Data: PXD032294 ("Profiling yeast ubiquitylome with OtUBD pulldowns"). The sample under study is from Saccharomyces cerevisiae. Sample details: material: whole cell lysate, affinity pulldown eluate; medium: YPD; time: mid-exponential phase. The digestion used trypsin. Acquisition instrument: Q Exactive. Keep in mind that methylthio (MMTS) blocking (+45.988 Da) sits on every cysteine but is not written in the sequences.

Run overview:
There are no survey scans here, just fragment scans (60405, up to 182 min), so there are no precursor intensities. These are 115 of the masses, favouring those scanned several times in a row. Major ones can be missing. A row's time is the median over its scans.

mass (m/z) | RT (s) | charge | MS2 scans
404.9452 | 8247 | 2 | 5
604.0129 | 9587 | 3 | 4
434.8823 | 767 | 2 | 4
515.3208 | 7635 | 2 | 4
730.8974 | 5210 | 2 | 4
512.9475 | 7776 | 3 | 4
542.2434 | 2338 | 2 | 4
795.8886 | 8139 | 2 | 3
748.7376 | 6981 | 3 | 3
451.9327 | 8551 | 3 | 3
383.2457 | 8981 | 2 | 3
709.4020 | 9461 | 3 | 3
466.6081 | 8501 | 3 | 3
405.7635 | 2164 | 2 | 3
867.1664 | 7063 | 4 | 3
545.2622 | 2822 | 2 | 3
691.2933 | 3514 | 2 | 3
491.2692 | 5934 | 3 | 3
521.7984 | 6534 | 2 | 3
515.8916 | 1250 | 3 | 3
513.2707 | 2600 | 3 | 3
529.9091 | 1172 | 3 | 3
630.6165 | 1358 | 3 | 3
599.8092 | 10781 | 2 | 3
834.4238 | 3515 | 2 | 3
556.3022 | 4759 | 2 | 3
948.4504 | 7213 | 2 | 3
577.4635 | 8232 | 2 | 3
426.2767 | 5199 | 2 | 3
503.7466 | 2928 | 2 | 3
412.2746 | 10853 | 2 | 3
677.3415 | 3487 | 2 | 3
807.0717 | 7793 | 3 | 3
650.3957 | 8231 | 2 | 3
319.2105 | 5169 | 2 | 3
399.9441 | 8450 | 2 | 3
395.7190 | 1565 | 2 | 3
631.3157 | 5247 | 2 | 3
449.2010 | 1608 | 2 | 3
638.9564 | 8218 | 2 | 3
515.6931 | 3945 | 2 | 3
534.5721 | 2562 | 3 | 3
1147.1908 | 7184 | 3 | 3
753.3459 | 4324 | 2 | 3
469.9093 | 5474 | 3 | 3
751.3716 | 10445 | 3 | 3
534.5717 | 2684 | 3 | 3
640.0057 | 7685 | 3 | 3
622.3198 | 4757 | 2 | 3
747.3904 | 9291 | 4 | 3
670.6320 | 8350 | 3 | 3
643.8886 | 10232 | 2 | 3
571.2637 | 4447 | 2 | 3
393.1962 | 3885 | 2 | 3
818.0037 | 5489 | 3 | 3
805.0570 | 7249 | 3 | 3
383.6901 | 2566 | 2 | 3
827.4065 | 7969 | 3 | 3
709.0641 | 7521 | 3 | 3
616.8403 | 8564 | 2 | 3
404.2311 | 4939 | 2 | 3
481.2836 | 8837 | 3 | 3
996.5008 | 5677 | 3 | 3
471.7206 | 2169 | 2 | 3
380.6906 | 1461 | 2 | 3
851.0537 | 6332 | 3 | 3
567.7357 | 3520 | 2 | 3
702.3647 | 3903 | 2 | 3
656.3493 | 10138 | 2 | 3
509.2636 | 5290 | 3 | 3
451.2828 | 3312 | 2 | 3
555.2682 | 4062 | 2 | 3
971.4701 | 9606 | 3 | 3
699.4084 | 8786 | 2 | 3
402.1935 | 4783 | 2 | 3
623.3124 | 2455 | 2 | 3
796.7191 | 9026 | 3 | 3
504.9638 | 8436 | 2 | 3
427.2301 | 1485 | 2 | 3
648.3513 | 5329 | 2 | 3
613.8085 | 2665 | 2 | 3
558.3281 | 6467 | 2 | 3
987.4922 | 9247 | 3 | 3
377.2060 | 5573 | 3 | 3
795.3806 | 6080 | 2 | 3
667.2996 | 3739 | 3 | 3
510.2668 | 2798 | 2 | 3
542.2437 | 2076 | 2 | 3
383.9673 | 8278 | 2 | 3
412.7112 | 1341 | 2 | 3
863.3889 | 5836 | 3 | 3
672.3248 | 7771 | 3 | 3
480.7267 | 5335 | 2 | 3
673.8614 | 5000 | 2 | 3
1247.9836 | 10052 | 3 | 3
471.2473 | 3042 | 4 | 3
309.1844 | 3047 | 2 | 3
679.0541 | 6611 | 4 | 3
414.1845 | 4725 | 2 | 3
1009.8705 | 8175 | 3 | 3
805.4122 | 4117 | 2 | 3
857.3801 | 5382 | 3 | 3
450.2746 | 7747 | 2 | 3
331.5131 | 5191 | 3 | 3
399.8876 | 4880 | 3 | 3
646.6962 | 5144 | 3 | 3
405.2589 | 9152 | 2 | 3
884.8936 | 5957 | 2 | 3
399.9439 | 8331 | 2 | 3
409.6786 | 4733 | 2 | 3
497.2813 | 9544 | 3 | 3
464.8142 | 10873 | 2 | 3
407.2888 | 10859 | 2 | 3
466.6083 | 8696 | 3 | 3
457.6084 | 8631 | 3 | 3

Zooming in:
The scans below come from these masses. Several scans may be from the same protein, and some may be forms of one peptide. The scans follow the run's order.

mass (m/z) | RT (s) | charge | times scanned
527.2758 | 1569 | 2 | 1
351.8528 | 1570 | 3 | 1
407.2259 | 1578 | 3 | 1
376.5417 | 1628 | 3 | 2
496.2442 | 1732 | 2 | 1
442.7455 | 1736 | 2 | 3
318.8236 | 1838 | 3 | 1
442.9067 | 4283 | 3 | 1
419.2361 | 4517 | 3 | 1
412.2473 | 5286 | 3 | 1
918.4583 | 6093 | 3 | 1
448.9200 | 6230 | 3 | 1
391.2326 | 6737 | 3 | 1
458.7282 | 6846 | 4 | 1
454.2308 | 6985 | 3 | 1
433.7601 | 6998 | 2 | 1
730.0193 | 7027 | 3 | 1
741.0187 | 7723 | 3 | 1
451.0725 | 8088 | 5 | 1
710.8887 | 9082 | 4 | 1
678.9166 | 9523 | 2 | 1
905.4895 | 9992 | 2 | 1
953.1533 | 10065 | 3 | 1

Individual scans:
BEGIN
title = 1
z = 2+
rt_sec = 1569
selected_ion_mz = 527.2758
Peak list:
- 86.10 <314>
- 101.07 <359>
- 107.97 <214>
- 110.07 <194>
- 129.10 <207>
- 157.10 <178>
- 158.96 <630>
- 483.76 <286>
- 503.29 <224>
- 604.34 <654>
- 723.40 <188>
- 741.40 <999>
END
Candidates, best first: {"SPQHTLSQR": "very strong, 99%"}
Protein: ISWI one complex protein 2 (IOC2, Q12072)
Assignments:
| m/z | ion |
|---|---|
| 86.10 | imm L/I |
| 101.07 | imm Q |
| 110.07 | imm H |
| 157.10 | a2 |
| 483.76 | y8(2+) |
| 503.29 | y4 |
| 604.34 | y5 |
| 723.40 | y6-H2O |
| 741.40 | y6 |

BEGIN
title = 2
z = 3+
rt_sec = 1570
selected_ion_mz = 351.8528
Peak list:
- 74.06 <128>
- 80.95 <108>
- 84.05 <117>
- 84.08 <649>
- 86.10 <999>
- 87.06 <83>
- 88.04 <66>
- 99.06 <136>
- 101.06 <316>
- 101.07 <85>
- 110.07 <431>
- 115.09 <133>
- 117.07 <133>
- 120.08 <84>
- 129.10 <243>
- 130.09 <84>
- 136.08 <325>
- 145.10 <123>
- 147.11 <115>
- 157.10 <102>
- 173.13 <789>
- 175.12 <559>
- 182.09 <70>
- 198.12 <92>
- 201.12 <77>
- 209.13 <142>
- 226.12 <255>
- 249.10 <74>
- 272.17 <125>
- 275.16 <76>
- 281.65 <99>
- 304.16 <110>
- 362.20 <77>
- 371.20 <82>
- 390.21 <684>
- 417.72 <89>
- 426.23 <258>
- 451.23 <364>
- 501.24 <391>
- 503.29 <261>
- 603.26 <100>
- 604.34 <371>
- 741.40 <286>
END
Same neutral mass as scan 1, at another charge and at about the same time. The peaks in common include scan 1's y4, y5 and y6.
Candidates, best first: {"SPQHTLSQR": "very strong, 99%"}
Protein: ISWI one complex protein 2 (IOC2, Q12072)
Assignments:
| m/z | ion |
|---|---|
| 74.06 | imm T |
| 84.05 | imm Q-NH3 |
| 86.10 | imm L/I |
| 101.07 | imm Q |
| 110.07 | imm H |
| 157.10 | a2 |
| 173.13 | internal LS-CO |
| 175.12 | y1 |
| 198.12 | internal PQ-CO |
| 201.12 | internal LS |
| 226.12 | internal PQ |
| 362.20 | y6-H2O(2+) |
| 371.20 | y6(2+) |
| 390.21 | y3 |
| 426.23 | y7-H2O(2+) |
| 503.29 | y4 |
| 604.34 | y5 |
| 741.40 | y6 |

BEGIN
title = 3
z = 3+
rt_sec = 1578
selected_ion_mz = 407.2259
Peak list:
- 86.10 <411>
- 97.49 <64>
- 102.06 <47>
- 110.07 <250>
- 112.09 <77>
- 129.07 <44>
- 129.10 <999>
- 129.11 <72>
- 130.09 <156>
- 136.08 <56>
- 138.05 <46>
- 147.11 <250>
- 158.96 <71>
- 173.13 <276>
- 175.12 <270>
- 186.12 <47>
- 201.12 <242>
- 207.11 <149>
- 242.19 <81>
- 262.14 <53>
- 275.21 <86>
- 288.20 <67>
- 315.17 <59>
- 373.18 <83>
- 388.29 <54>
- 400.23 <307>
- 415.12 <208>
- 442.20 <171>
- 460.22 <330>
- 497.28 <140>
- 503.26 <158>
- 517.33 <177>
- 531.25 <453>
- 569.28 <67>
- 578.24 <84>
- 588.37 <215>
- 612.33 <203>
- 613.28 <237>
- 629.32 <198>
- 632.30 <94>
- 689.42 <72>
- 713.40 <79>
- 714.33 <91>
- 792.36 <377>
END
Candidates, best first: {"RSESATAEIKK": "very strong, 99%"}
Protein: Phosphatidylinositol 4-phosphate 5-kinase MSS4 (MSS4, P38994)
Assignments:
| m/z | ion |
|---|---|
| 86.10 | imm L/I |
| 102.06 | imm E |
| 112.09 | imm R-NH3 |
| 129.10 | y1-H2O |
| 129.11 | a1 |
| 130.09 | y1-NH3 |
| 147.11 | y1 |
| 275.21 | y2 |
| 373.18 | b3 |
| 388.29 | y3 |
| 442.20 | b4-H2O |
| 460.22 | b4 |
| 503.26 | a5 |
| 517.33 | y4 |
| 531.25 | b5 |
| 588.37 | y5 |
| 632.30 | b6 |
| 689.42 | y6 |

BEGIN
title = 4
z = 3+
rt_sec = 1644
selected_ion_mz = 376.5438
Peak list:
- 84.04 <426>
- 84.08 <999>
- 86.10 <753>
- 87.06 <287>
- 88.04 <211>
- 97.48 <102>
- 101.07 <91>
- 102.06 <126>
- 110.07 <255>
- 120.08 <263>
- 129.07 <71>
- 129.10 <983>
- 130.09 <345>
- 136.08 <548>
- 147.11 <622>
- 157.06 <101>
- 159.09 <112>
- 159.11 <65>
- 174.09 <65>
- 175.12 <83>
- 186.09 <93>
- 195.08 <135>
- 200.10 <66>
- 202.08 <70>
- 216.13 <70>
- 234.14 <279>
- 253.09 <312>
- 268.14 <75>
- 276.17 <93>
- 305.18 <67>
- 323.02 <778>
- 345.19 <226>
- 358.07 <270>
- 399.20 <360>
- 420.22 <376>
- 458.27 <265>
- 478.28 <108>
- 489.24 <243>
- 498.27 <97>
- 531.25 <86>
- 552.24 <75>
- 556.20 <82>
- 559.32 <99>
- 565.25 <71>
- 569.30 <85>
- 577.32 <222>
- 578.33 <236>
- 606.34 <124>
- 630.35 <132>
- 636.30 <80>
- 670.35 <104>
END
Candidates, best first: {"SRTLTAVHDK": "very strong, 99%"}
Protein: Small ribosomal subunit protein eS7A (RPS7A, P26786) (or a close relative)
Assignments:
| m/z | ion |
|---|---|
| 84.08 | imm K-NH3 |
| 86.10 | imm L/I |
| 88.04 | imm D |
| 110.07 | imm H |
| 129.10 | y1-H2O |
| 130.09 | y1-NH3 |
| 147.11 | y1 |
| 200.10 | y3(2+) |
| 345.19 | b3 |
| 399.20 | y3 |
| 458.27 | b4 |
| 498.27 | y4 |
| 559.32 | b5 |
| 569.30 | y5 |
| 630.35 | b6 |
| 670.35 | y6 |

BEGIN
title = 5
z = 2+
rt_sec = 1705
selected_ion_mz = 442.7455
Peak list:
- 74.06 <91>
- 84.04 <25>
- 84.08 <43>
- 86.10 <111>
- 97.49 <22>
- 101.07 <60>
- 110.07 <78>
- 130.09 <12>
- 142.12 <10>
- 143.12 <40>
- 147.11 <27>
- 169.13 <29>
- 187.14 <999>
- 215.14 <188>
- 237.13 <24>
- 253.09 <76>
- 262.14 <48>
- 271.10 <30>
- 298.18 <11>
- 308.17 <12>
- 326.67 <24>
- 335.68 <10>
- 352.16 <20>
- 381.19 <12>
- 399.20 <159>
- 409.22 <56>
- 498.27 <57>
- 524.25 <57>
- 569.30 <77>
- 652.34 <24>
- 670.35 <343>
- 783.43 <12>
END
Relative to scan 4, this peptide measures about 243.13 Da lighter. The peaks in common include scan 4's y1, y3, y4, y5 and y6. Moved by the same mass: that scan's b4 to 215.14 (b2 here).
Candidates, best first: {"TLTAVHDK": "very strong, 99%"}
Protein: Small ribosomal subunit protein eS7A (RPS7A, P26786) (or a close relative)
Assignments:
| m/z | ion |
|---|---|
| 74.06 | a1 |
| 84.08 | imm K-NH3 |
| 86.10 | imm L/I |
| 110.07 | imm H |
| 130.09 | y1-NH3 |
| 147.11 | y1 |
| 187.14 | a2 |
| 215.14 | b2 |
| 237.13 | internal VH |
| 253.09 | internal HD |
| 262.14 | y2 |
| 298.18 | b3-H2O |
| 308.17 | internal AVH |
| 326.67 | y6-H2O(2+) |
| 335.68 | y6(2+) |
| 352.16 | internal VHD |
| 381.19 | y3-H2O |
| 399.20 | y3 |
| 409.22 | internal TAVH |
| 498.27 | y4 |
| 569.30 | y5 |
| 652.34 | y6-H2O |
| 670.35 | y6 |

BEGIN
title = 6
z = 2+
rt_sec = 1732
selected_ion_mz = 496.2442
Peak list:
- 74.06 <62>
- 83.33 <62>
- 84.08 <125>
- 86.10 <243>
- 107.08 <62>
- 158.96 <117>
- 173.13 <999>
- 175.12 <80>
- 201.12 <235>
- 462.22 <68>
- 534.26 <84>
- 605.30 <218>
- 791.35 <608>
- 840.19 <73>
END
Candidates, best first: {"SIGEASTGNR": "strong, 90%"}
Protein: Protein BNI1 (BNI1, P41832)
Assignments:
| m/z | ion |
|---|---|
| 74.06 | imm T |
| 86.10 | imm L/I |
| 173.13 | a2 |
| 175.12 | y1 |
| 201.12 | b2 |
| 534.26 | y5 |
| 605.30 | y6 |
| 791.35 | y8 |

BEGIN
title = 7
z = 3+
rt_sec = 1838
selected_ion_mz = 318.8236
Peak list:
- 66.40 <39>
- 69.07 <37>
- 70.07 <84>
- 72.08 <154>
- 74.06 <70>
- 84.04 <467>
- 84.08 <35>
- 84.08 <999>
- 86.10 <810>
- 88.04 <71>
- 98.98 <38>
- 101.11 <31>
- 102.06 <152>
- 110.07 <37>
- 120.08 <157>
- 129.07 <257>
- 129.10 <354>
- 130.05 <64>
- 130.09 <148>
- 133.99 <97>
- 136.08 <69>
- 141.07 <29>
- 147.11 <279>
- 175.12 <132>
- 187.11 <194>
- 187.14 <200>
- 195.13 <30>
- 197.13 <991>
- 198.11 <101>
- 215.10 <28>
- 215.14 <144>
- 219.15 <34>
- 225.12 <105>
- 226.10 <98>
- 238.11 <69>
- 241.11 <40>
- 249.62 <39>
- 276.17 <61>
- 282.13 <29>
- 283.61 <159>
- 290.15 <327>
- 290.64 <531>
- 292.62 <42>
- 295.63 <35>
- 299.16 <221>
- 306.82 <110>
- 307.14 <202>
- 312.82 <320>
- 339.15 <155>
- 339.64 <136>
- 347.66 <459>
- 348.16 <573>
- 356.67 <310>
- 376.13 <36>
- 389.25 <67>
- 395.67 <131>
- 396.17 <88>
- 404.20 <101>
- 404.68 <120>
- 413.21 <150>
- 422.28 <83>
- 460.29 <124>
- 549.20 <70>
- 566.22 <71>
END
Candidates, best first: {"EIDVAGGKK and a calcium ion in place of two protons (+37.947 Da), position not fixed by the fragments": "strong, 90%"}
Protein: Small ribosomal subunit protein eS7A (RPS7A, P26786)
Assignments:
| m/z | ion |
|---|---|
| 72.08 | imm V |
| 74.06 | y1(2+) |
| 84.04 | imm E-H2O |
| 84.08 | imm K-NH3 |
| 86.10 | imm L/I |
| 101.11 | imm K |
| 102.06 | a1 |
| 129.10 | y1-H2O |
| 130.09 | y1-NH3 |
| 147.11 | y1 |
| 195.13 | y4(2+) |
| 215.14 | a2 |
| 225.12 | b2-H2O |
| 238.11 | y7(3+) |
| 312.82 | prec-H2O(3+) |
| 347.66 | y7-H2O(2+) |
| 348.16 | y7-NH3(2+) |
| 356.67 | y7(2+) |
| 389.25 | y4 |
| 395.67 | b8-H2O(2+) |
| 396.17 | b8-NH3(2+) |
| 404.20 | y8-H2O(2+) |
| 404.68 | b8(2+) |
| 413.21 | y8(2+) |
| 460.29 | y5 |

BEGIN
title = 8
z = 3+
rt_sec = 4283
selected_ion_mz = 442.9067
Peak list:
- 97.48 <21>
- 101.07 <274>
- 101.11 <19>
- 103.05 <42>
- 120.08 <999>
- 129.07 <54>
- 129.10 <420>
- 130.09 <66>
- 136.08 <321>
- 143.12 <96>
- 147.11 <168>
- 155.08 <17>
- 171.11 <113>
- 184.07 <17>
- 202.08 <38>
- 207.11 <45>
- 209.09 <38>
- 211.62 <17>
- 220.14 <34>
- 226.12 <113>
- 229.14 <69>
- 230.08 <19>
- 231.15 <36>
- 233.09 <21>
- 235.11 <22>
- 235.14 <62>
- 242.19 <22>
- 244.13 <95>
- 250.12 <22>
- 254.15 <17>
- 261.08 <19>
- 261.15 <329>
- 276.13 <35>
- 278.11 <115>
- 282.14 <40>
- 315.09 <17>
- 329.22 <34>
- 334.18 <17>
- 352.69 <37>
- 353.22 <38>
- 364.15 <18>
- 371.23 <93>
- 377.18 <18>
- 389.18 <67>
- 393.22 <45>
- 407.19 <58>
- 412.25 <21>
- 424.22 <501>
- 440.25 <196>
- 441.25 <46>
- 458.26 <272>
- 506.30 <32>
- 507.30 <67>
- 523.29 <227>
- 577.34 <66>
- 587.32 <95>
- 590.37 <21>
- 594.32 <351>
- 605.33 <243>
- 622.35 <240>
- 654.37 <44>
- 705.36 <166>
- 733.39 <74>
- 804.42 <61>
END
Candidates, best first: {"KLESFQAVYNK": "very strong, 99%"}
Protein: Small ribosomal subunit protein eS7A (RPS7A, P26786) (or a close relative)
Assignments:
| m/z | ion |
|---|---|
| 101.07 | imm Q |
| 101.11 | a1 |
| 120.08 | imm F |
| 129.10 | y1-H2O |
| 130.09 | y1-NH3 |
| 136.08 | imm Y |
| 143.12 | internal AV-CO |
| 147.11 | y1 |
| 171.11 | internal AV |
| 207.11 | internal SF-CO |
| 235.11 | internal SF |
| 242.19 | b2 |
| 244.13 | y2-NH3 |
| 250.12 | internal YN-CO |
| 261.15 | y2 |
| 276.13 | internal FQ |
| 278.11 | internal YN |
| 334.18 | internal AVY |
| 353.22 | b3-H2O |
| 364.15 | internal ESF |
| 371.23 | b3 |
| 377.18 | internal VYN |
| 407.19 | y3-NH3 |
| 424.22 | y3 |
| 440.25 | b4-H2O |
| 458.26 | b4 |
| 523.29 | y4 |
| 577.34 | a5 |
| 587.32 | b5-H2O |
| 594.32 | y5 |
| 605.33 | b5 |
| 705.36 | y6-NH3 |
| 733.39 | b6 |
| 804.42 | b7 |

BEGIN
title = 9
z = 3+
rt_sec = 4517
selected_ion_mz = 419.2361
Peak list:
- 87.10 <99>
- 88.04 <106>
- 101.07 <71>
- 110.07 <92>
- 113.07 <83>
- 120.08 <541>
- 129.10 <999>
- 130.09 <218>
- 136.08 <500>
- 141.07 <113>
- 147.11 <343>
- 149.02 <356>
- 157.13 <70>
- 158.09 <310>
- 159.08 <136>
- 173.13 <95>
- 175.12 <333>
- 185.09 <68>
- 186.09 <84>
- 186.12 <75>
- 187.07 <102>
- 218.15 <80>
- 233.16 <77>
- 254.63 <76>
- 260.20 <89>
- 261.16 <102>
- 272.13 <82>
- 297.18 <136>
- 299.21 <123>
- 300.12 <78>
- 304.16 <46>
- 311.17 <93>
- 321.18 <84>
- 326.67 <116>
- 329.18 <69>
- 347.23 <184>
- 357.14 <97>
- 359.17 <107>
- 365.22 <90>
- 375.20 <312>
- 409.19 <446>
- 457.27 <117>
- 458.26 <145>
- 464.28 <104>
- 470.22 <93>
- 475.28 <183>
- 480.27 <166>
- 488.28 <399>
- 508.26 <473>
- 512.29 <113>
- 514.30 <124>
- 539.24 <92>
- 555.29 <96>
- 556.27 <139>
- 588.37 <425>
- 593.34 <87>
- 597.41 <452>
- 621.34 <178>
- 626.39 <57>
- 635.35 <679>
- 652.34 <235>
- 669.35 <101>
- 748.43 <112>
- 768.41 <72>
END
Candidates, best first: {"DRHVIFLAER": "very strong, 99%"}
Protein: Small ribosomal subunit protein eS7A (RPS7A, P26786) (or a close relative)
Assignments:
| m/z | ion |
|---|---|
| 88.04 | a1 |
| 110.07 | imm H |
| 120.08 | imm F |
| 158.09 | y1-NH3 |
| 175.12 | y1 |
| 254.63 | b4(2+) |
| 272.13 | b2 |
| 304.16 | y2 |
| 375.20 | y3 |
| 409.19 | b3 |
| 480.27 | a4 |
| 488.28 | y4 |
| 508.26 | b4 |
| 621.34 | b5 |
| 635.35 | y5 |
| 748.43 | y6 |
| 768.41 | b6 |

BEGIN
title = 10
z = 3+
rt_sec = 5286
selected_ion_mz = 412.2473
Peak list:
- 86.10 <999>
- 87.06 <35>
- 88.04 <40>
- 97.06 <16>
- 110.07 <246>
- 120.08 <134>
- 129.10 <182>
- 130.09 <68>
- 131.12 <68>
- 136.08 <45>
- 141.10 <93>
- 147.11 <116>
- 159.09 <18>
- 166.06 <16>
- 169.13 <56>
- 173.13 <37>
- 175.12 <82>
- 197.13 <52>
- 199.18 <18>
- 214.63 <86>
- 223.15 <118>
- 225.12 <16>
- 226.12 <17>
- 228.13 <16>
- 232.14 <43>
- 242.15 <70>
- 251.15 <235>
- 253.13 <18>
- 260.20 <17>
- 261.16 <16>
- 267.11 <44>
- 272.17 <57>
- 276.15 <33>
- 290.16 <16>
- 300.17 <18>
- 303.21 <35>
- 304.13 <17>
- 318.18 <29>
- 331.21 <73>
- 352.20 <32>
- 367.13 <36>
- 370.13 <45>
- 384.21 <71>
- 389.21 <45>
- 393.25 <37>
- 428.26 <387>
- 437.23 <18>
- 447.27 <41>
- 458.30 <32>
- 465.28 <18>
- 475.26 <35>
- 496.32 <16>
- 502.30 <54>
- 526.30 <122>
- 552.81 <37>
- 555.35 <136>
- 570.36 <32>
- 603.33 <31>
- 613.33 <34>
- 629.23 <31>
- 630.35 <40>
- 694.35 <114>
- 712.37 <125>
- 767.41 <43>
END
Candidates, best first: {"LQLLHQLAGNK": "very strong, 99%"}
Protein: ISWI one complex protein 2 (IOC2, Q12072)
Assignments:
| m/z | ion |
|---|---|
| 86.10 | imm L/I |
| 87.06 | imm N |
| 110.07 | imm H |
| 129.10 | y1-H2O |
| 130.09 | y1-NH3 |
| 147.11 | y1 |
| 225.12 | b2-NH3 |
| 242.15 | b2 |
| 261.16 | y2 |
| 318.18 | y3 |
| 384.21 | y7(2+) |
| 389.21 | y4 |
| 502.30 | y5 |
| 552.81 | y10-NH3(2+) |
| 613.33 | y6-NH3 |
| 630.35 | y6 |
| 767.41 | y7 |

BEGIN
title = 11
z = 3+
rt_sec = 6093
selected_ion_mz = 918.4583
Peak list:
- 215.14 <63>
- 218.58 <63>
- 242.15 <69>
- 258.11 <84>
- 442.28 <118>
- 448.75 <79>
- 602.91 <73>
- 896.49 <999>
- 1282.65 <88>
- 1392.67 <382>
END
Candidates, best first: {"AKEDDLQLADTASIEEQPQTQGPIR": "weak, 60%"}
Protein: Phosphatidylinositol 4-phosphate 5-kinase MSS4 (MSS4, P38994), if the peptide is right
Assignments:
| m/z | ion |
|---|---|
| 242.15 | internal LQ |
| 258.11 | internal EQ |
| 442.28 | y4 |
| 448.75 | y8(2+) |
| 896.49 | y8 |
| 1282.65 | y11 |

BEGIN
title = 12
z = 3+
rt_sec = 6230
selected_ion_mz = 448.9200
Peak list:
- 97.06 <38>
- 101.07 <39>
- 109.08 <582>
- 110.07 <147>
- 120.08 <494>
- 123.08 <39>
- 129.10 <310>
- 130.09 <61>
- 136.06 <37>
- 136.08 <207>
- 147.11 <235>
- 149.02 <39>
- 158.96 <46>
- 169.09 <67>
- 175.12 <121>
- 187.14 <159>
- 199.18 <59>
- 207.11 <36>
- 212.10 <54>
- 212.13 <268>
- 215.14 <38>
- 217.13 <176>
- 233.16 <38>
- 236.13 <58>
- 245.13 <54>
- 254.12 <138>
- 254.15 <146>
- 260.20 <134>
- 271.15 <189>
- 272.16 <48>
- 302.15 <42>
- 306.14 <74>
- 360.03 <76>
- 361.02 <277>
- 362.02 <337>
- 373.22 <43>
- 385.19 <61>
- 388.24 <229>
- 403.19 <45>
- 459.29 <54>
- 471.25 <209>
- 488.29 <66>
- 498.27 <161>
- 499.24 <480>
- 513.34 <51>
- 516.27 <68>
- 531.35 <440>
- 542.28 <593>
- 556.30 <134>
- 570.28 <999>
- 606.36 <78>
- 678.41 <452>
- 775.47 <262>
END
Candidates, best first: {"NRPMAPFGTIIK": "very strong, 99%"}
Protein: Pore and endoplasmic reticulum protein of 33 kDa (PER33, Q12144)
Assignments:
| m/z | ion |
|---|---|
| 120.08 | imm F |
| 129.10 | y1-H2O |
| 130.09 | y1-NH3 |
| 147.11 | y1 |
| 187.14 | y3(2+) |
| 215.14 | internal TI |
| 217.13 | internal PF-CO |
| 245.13 | internal PF |
| 254.12 | b2-NH3 |
| 254.15 | internal GTI-H2O |
| 260.20 | y2 |
| 271.15 | b2 |
| 272.16 | internal GTI |
| 302.15 | internal PFG |
| 306.14 | internal FGT |
| 388.24 | y7(2+) |
| 403.19 | internal PFGT |
| 471.25 | a4 |
| 499.24 | b4 |
| 531.35 | y5 |
| 542.28 | a5 |
| 570.28 | b5 |
| 678.41 | y6 |
| 775.47 | y7 |

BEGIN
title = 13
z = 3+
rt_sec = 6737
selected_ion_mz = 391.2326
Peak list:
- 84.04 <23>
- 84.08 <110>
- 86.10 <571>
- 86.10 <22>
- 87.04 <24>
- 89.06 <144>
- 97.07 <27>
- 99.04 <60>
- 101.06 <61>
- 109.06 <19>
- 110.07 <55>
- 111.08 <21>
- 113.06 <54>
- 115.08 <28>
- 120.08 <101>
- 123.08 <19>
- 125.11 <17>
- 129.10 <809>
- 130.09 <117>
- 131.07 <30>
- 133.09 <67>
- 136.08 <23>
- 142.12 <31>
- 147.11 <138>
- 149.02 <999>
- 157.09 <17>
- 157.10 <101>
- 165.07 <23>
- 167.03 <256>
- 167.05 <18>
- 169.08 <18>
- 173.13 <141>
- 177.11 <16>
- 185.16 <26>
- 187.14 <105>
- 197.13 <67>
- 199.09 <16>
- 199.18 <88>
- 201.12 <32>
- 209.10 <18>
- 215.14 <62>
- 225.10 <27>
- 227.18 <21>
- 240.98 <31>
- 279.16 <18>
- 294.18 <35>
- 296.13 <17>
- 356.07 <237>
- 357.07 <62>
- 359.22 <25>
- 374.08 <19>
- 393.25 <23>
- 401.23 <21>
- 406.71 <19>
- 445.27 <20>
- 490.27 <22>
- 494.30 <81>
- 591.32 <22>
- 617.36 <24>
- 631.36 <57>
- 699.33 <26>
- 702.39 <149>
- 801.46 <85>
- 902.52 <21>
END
Candidates, best first: {"GVLTVAHSIFK": "very strong, 99%"}
Protein: Importin alpha re-exporter (CSE1, P33307)
Assignments:
| m/z | ion |
|---|---|
| 84.08 | imm K-NH3 |
| 86.10 | imm L/I |
| 110.07 | imm H |
| 120.08 | imm F |
| 129.10 | a2 |
| 130.09 | y1-NH3 |
| 147.11 | y1 |
| 157.10 | b2 |
| 173.13 | internal TV-CO |
| 187.14 | internal LT-CO |
| 197.13 | internal LT-H2O |
| 201.12 | internal TV |
| 209.10 | internal AH |
| 215.14 | internal LT |
| 225.10 | internal HS |
| 294.18 | y2 |
| 296.13 | internal AHS |
| 401.23 | y7(2+) |
| 494.30 | y4 |
| 631.36 | y5 |
| 702.39 | y6 |
| 801.46 | y7 |
| 902.52 | y8 |

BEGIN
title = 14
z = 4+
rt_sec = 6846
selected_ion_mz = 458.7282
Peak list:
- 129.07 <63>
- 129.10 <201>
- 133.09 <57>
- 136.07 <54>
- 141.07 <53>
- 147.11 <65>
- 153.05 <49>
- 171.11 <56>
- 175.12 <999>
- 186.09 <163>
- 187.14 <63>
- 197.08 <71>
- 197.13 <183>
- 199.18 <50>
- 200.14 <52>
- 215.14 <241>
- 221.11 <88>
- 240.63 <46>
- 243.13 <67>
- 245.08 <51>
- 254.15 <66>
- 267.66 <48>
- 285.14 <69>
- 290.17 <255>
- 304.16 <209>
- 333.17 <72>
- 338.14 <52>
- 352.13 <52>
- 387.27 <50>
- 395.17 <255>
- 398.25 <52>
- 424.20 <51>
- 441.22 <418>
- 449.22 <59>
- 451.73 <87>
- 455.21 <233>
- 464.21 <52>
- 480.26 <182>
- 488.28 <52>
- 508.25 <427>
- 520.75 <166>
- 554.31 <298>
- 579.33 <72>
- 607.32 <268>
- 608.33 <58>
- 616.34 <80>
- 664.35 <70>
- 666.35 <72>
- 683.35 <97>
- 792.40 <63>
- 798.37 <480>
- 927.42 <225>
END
Candidates, best first: {"AEHGLVGQLEDELHER": "very strong, 99%"}
Protein: Protein BNI1 (BNI1, P41832)
Assignments:
| m/z | ion |
|---|---|
| 171.11 | internal GL |
| 175.12 | y1 |
| 186.09 | internal GQ |
| 215.14 | internal LE-CO |
| 221.11 | y3(2+) |
| 243.13 | internal LE |
| 245.08 | internal ED |
| 304.16 | y2 |
| 333.17 | y5-H2O(2+) |
| 338.14 | b3 |
| 395.17 | b4 |
| 441.22 | y3 |
| 455.21 | y7-H2O(2+) |
| 464.21 | y7(2+) |
| 480.26 | a5 |
| 508.25 | b5 |
| 520.75 | y8(2+) |
| 554.31 | y4 |
| 579.33 | a6 |
| 607.32 | b6 |
| 664.35 | b7 |
| 683.35 | y5 |
| 792.40 | b8 |
| 798.37 | y6 |
| 927.42 | y7 |

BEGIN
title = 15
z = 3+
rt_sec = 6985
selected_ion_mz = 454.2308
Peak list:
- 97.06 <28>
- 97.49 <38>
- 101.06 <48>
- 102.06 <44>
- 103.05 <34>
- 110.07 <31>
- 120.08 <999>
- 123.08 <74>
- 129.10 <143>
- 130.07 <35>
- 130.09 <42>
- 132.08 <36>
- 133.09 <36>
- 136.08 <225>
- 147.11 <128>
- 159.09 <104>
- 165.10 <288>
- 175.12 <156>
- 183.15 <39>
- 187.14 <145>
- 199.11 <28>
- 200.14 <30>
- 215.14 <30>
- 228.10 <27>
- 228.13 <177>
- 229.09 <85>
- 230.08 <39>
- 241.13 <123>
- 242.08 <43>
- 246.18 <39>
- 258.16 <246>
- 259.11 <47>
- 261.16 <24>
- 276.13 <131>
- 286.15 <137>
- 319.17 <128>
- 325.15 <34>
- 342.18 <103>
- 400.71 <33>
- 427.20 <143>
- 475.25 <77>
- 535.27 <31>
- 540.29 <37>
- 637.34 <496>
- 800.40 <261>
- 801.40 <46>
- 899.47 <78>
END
Candidates, best first: {"FQWVYPLHDR": "very strong, 99%"}
Protein: Transposon Ty2-GR1 Gag-Pol polyprotein (TY2B-GR1, Q12337) (or a close relative)
Assignments:
| m/z | ion |
|---|---|
| 110.07 | imm H |
| 120.08 | imm F |
| 136.08 | imm Y |
| 159.09 | imm W |
| 175.12 | y1 |
| 258.16 | internal WV-CO |
| 259.11 | b2-NH3 |
| 276.13 | b2 |
| 286.15 | internal WV |
| 319.17 | y5(2+) |
| 400.71 | y6(2+) |
| 427.20 | y3 |
| 540.29 | y4 |
| 637.34 | y5 |
| 800.40 | y6 |
| 899.47 | y7 |

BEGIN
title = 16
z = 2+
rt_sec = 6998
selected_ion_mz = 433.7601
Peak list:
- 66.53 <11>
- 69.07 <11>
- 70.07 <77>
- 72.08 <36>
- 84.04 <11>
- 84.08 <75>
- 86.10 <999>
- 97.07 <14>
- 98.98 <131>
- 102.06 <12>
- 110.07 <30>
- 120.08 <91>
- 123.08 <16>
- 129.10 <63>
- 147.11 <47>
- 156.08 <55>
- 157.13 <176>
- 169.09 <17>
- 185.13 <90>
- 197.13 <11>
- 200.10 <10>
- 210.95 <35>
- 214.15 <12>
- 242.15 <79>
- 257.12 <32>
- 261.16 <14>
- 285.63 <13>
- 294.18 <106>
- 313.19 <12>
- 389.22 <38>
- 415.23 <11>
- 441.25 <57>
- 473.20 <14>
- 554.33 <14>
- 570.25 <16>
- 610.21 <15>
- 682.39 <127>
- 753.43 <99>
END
Candidates, best first: {"LAGALFFK": "very strong, 99%"}
Protein: Importin alpha re-exporter (CSE1, P33307)
Assignments:
| m/z | ion |
|---|---|
| 84.08 | imm K-NH3 |
| 86.10 | imm L/I |
| 120.08 | imm F |
| 129.10 | y1-H2O |
| 147.11 | y1 |
| 157.13 | a2 |
| 185.13 | b2 |
| 200.10 | internal AGA |
| 214.15 | a3 |
| 242.15 | b3 |
| 261.16 | internal LF |
| 294.18 | y2 |
| 313.19 | b4 |
| 389.22 | internal GALF |
| 441.25 | y3 |
| 554.33 | y4 |
| 682.39 | y6 |
| 753.43 | y7 |

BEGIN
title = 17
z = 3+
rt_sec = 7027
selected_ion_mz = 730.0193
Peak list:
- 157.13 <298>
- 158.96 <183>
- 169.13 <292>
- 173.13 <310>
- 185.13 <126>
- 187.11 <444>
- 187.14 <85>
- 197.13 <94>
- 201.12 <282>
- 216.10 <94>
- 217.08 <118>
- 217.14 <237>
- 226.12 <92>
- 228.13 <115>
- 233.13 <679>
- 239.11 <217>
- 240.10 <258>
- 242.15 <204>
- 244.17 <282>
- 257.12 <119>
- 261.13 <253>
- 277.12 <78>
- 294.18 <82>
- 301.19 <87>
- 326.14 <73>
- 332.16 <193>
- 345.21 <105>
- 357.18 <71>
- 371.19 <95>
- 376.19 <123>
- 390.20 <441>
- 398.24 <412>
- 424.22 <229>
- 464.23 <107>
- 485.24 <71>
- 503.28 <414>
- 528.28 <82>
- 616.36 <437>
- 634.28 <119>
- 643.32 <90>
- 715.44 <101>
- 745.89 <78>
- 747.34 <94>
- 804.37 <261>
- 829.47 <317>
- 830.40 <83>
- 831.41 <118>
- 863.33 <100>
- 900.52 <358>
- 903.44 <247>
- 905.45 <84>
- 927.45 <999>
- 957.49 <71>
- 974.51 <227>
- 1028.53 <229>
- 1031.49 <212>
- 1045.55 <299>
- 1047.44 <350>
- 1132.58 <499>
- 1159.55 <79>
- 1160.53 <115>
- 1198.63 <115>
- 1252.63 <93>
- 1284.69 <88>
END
Candidates, best first: {"LAFDYHGNELTPSSQYAFK": "very strong, 99%"}
Protein: Phosphatidylinositol 4-phosphate 5-kinase MSS4 (MSS4, P38994)
Assignments:
| m/z | ion |
|---|---|
| 157.13 | a2 |
| 185.13 | b2 |
| 294.18 | y2 |
| 357.18 | internal NEL |
| 464.23 | y8(2+) |
| 528.28 | y4 |
| 634.28 | internal PSSQYA |
| 747.34 | b6 |
| 804.37 | b7 |
| 830.40 | y7 |
| 927.45 | y8 |
| 1047.44 | b9 |
| 1160.53 | b10 |

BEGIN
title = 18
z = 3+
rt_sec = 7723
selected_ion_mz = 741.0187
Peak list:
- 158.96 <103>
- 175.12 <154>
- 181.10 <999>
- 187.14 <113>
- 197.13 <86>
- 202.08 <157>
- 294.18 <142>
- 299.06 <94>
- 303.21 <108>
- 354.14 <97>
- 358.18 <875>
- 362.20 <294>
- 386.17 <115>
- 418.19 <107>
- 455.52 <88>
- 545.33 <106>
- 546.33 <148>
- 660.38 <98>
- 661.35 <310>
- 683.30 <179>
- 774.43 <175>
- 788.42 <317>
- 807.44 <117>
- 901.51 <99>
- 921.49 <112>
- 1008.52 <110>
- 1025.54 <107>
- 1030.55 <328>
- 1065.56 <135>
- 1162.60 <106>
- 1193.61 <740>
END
Candidates, best first: {"SEHSELSSGSGPGSFLDALSQK with an M+1 precursor": "strong, 90%"}
Protein: Protein BNI1 (BNI1, P41832)
Assignments:
| m/z | ion |
|---|---|
| 202.08 | internal GSG |
| 354.14 | b3 |
| 362.20 | y3 |
| 546.33 | y5 |
| 661.35 | y6 |
| 683.30 | b6 |
| 774.43 | y7 |
| 921.49 | y8 |
| 1008.52 | y9 |
| 1065.56 | y10 |
| 1162.60 | y11 |

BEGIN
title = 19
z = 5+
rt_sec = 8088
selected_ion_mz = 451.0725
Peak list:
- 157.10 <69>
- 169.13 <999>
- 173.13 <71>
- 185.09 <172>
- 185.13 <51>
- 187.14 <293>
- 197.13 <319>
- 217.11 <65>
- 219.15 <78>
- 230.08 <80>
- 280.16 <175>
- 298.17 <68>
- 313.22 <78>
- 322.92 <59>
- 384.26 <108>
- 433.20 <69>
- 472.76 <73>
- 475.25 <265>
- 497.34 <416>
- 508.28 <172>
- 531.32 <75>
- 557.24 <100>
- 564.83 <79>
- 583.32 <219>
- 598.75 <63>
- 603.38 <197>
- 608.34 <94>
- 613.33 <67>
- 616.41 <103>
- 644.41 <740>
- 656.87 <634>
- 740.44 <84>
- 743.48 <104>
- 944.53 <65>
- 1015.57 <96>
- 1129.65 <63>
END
Candidates, best first: {"KALAIFVPVPSLAGFHKVQTK": "very strong, 99%"}
Protein: Small ribosomal subunit protein eS7A (RPS7A, P26786)
Assignments:
| m/z | ion |
|---|---|
| 157.10 | internal PS-CO |
| 169.13 | internal VP-CO |
| 185.09 | internal PS |
| 185.13 | internal AL |
| 197.13 | internal VP |
| 280.16 | internal PSL-H2O |
| 298.17 | internal PSL |
| 313.22 | b3 |
| 384.26 | b4 |
| 472.76 | y8(2+) |
| 497.34 | b5 |
| 508.28 | y9(2+) |
| 564.83 | y10(2+) |
| 603.38 | y5 |
| 608.34 | y11(2+) |
| 616.41 | a6 |
| 644.41 | b6 |
| 656.87 | y12(2+) |
| 740.44 | y6 |
| 743.48 | b7 |
| 944.53 | y8 |
| 1015.57 | y9 |

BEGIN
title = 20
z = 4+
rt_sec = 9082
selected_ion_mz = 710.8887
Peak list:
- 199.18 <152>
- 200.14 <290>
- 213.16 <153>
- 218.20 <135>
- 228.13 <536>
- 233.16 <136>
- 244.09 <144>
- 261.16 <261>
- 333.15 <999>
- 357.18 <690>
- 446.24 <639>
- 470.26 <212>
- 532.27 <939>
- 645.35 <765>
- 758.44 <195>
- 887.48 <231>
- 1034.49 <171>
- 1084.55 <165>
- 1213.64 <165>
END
Candidates, best first: none found

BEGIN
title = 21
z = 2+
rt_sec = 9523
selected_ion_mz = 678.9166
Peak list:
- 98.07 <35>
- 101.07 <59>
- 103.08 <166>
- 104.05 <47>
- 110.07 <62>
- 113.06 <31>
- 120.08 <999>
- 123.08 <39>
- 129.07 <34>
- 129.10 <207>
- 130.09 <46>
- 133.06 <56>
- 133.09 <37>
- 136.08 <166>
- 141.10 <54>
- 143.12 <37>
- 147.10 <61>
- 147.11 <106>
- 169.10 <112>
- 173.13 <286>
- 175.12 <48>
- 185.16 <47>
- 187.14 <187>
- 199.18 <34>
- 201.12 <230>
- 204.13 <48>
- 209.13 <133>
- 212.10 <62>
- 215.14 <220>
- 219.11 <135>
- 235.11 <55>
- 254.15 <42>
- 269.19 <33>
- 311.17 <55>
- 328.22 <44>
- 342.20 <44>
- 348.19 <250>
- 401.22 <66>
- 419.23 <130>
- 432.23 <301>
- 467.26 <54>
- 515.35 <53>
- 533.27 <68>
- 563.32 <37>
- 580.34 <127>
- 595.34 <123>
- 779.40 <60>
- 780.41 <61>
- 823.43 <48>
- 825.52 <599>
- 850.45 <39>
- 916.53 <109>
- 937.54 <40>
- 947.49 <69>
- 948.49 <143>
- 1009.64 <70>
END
Candidates, best first: {"SLFALPNVGVLVK": "very strong, 99%"}
Protein: ISWI one complex protein 2 (IOC2, Q12072)
Assignments:
| m/z | ion |
|---|---|
| 120.08 | imm F |
| 129.10 | y1-H2O |
| 130.09 | y1-NH3 |
| 147.11 | y1 |
| 173.13 | a2 |
| 201.12 | b2 |
| 212.10 | internal PN |
| 219.11 | internal FA |
| 311.17 | internal PNV |
| 348.19 | b3 |
| 401.22 | b4-H2O |
| 419.23 | b4 |
| 467.26 | internal PNVGV |
| 515.35 | y5 |
| 580.34 | internal PNVGVL |
| 825.52 | y8 |
| 1009.64 | y10 |

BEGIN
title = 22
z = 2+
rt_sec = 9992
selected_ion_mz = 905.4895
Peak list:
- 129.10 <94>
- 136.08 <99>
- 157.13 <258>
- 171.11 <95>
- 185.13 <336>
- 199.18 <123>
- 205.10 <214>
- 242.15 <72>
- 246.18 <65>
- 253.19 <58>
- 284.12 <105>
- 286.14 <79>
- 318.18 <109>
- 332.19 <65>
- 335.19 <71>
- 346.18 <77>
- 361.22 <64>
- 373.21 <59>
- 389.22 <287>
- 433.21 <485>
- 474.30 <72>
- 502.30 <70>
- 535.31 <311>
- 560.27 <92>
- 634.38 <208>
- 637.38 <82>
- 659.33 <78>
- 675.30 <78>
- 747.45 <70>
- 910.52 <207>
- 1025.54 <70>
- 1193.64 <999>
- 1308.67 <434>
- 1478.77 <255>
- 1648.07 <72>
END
Candidates, best first: {"ALFGLDPADYLVSLTSK": "very strong, 99%"}
Protein: Phosphatidylinositol 4-phosphate 5-kinase MSS4 (MSS4, P38994)
Assignments:
| m/z | ion |
|---|---|
| 129.10 | y1-H2O |
| 136.08 | imm Y |
| 157.13 | a2 |
| 171.11 | internal GL |
| 185.13 | b2 |
| 205.10 | internal FG |
| 284.12 | internal DPA |
| 286.14 | internal GLD |
| 318.18 | internal LFG |
| 332.19 | b3 |
| 335.19 | y3 |
| 361.22 | a4 |
| 389.22 | b4 |
| 433.21 | internal FGLD |
| 474.30 | a5 |
| 502.30 | b5 |
| 535.31 | y5 |
| 560.27 | internal PADYL |
| 634.38 | y6 |
| 747.45 | y7 |
| 910.52 | y8 |
| 1025.54 | y9 |
| 1193.64 | y11 |
| 1308.67 | y12 |
| 1478.77 | y14 |

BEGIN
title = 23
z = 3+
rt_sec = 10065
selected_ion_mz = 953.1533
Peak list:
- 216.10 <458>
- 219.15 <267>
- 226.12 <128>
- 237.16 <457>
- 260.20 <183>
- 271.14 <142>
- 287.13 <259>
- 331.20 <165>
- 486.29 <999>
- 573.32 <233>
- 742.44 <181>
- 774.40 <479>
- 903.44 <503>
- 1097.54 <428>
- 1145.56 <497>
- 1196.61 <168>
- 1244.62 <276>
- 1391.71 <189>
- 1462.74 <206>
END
Candidates, best first: {"SQAPTELELQVAQAFVELENSSPELK": "very strong, 99%"}
Protein: Small ribosomal subunit protein eS7A (RPS7A, P26786)
Assignments:
| m/z | ion |
|---|---|
| 216.10 | b2 |
| 260.20 | y2 |
| 271.14 | internal AQA |
| 287.13 | b3 |
| 486.29 | y4 |
| 573.32 | y5 |
| 774.40 | y7 |
| 903.44 | y8 |
| 1097.54 | b10 |
| 1145.56 | y10 |
| 1196.61 | b11 |
| 1391.71 | y12 |
| 1462.74 | y13 |

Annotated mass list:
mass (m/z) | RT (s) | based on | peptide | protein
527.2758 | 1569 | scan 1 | SPQHTLSQR | IOC2
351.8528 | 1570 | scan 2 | SPQHTLSQR | IOC2
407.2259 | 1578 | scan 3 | RSESATAEIKK | MSS4
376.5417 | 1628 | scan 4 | SRTLTAVHDK | RPS7A (or a close relative)
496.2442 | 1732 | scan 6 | SIGEASTGNR | BNI1
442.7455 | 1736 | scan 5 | TLTAVHDK | RPS7A (or a close relative)
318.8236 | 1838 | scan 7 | EIDVAGGKK + a calcium ion in place of two protons (+37.947 Da) (site open) | RPS7A
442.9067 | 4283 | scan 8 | KLESFQAVYNK | RPS7A (or a close relative)
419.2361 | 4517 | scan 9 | DRHVIFLAER | RPS7A (or a close relative)
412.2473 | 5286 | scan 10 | LQLLHQLAGNK | IOC2
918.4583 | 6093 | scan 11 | AKEDDLQLADTASIEEQPQTQGPIR (uncertain) | MSS4, if the peptide is right
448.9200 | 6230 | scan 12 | NRPMAPFGTIIK | PER33
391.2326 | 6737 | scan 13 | GVLTVAHSIFK | CSE1
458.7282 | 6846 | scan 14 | AEHGLVGQLEDELHER | BNI1
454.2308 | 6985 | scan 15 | FQWVYPLHDR | TY2B-GR1 (or a close relative)
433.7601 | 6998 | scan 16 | LAGALFFK | CSE1
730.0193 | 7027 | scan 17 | LAFDYHGNELTPSSQYAFK | MSS4
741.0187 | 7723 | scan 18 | SEHSELSSGSGPGSFLDALSQK with an M+1 precursor | BNI1
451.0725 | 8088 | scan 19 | KALAIFVPVPSLAGFHKVQTK | RPS7A
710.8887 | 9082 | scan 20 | unknown | -
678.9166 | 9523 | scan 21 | SLFALPNVGVLVK | IOC2
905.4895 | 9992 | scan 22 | ALFGLDPADYLVSLTSK | MSS4
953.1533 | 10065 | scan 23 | SQAPTELELQVAQAFVELENSSPELK | RPS7A

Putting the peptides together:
- Scans 1, 2, 10 and 21: 3 peptides of ISWI one complex protein 2 (IOC2, Q12072). These scans cover residues 142-152, 238-250 and 599-607 of its 812 residues.
- Scans 3, 17 and 22: 3 peptides of Phosphatidylinositol 4-phosphate 5-kinase MSS4 (MSS4, P38994). These scans cover residues 338-348, 421-439 and 453-469 of its 779 residues. Scan 11 may belong here too.
- Scans 4, 5, 7, 8, 9, 19 and 23: 7 peptides of Small ribosomal subunit protein eS7A (RPS7A, P26786). These scans cover residues 10-35, 48-76, 87-96, 115-124 and 165-175 of its 190 residues. 4 of the peptides could also come from a close relative.
- Scans 6, 14 and 18: 3 peptides of Protein BNI1 (BNI1, P41832). These scans cover residues 748-763, 1076-1097 and 1940-1949 of its 1953 residues.
- Scans 13 and 16: 2 peptides of Importin alpha re-exporter (CSE1, P33307). These scans cover residues 55-62 and 142-152 of its 960 residues.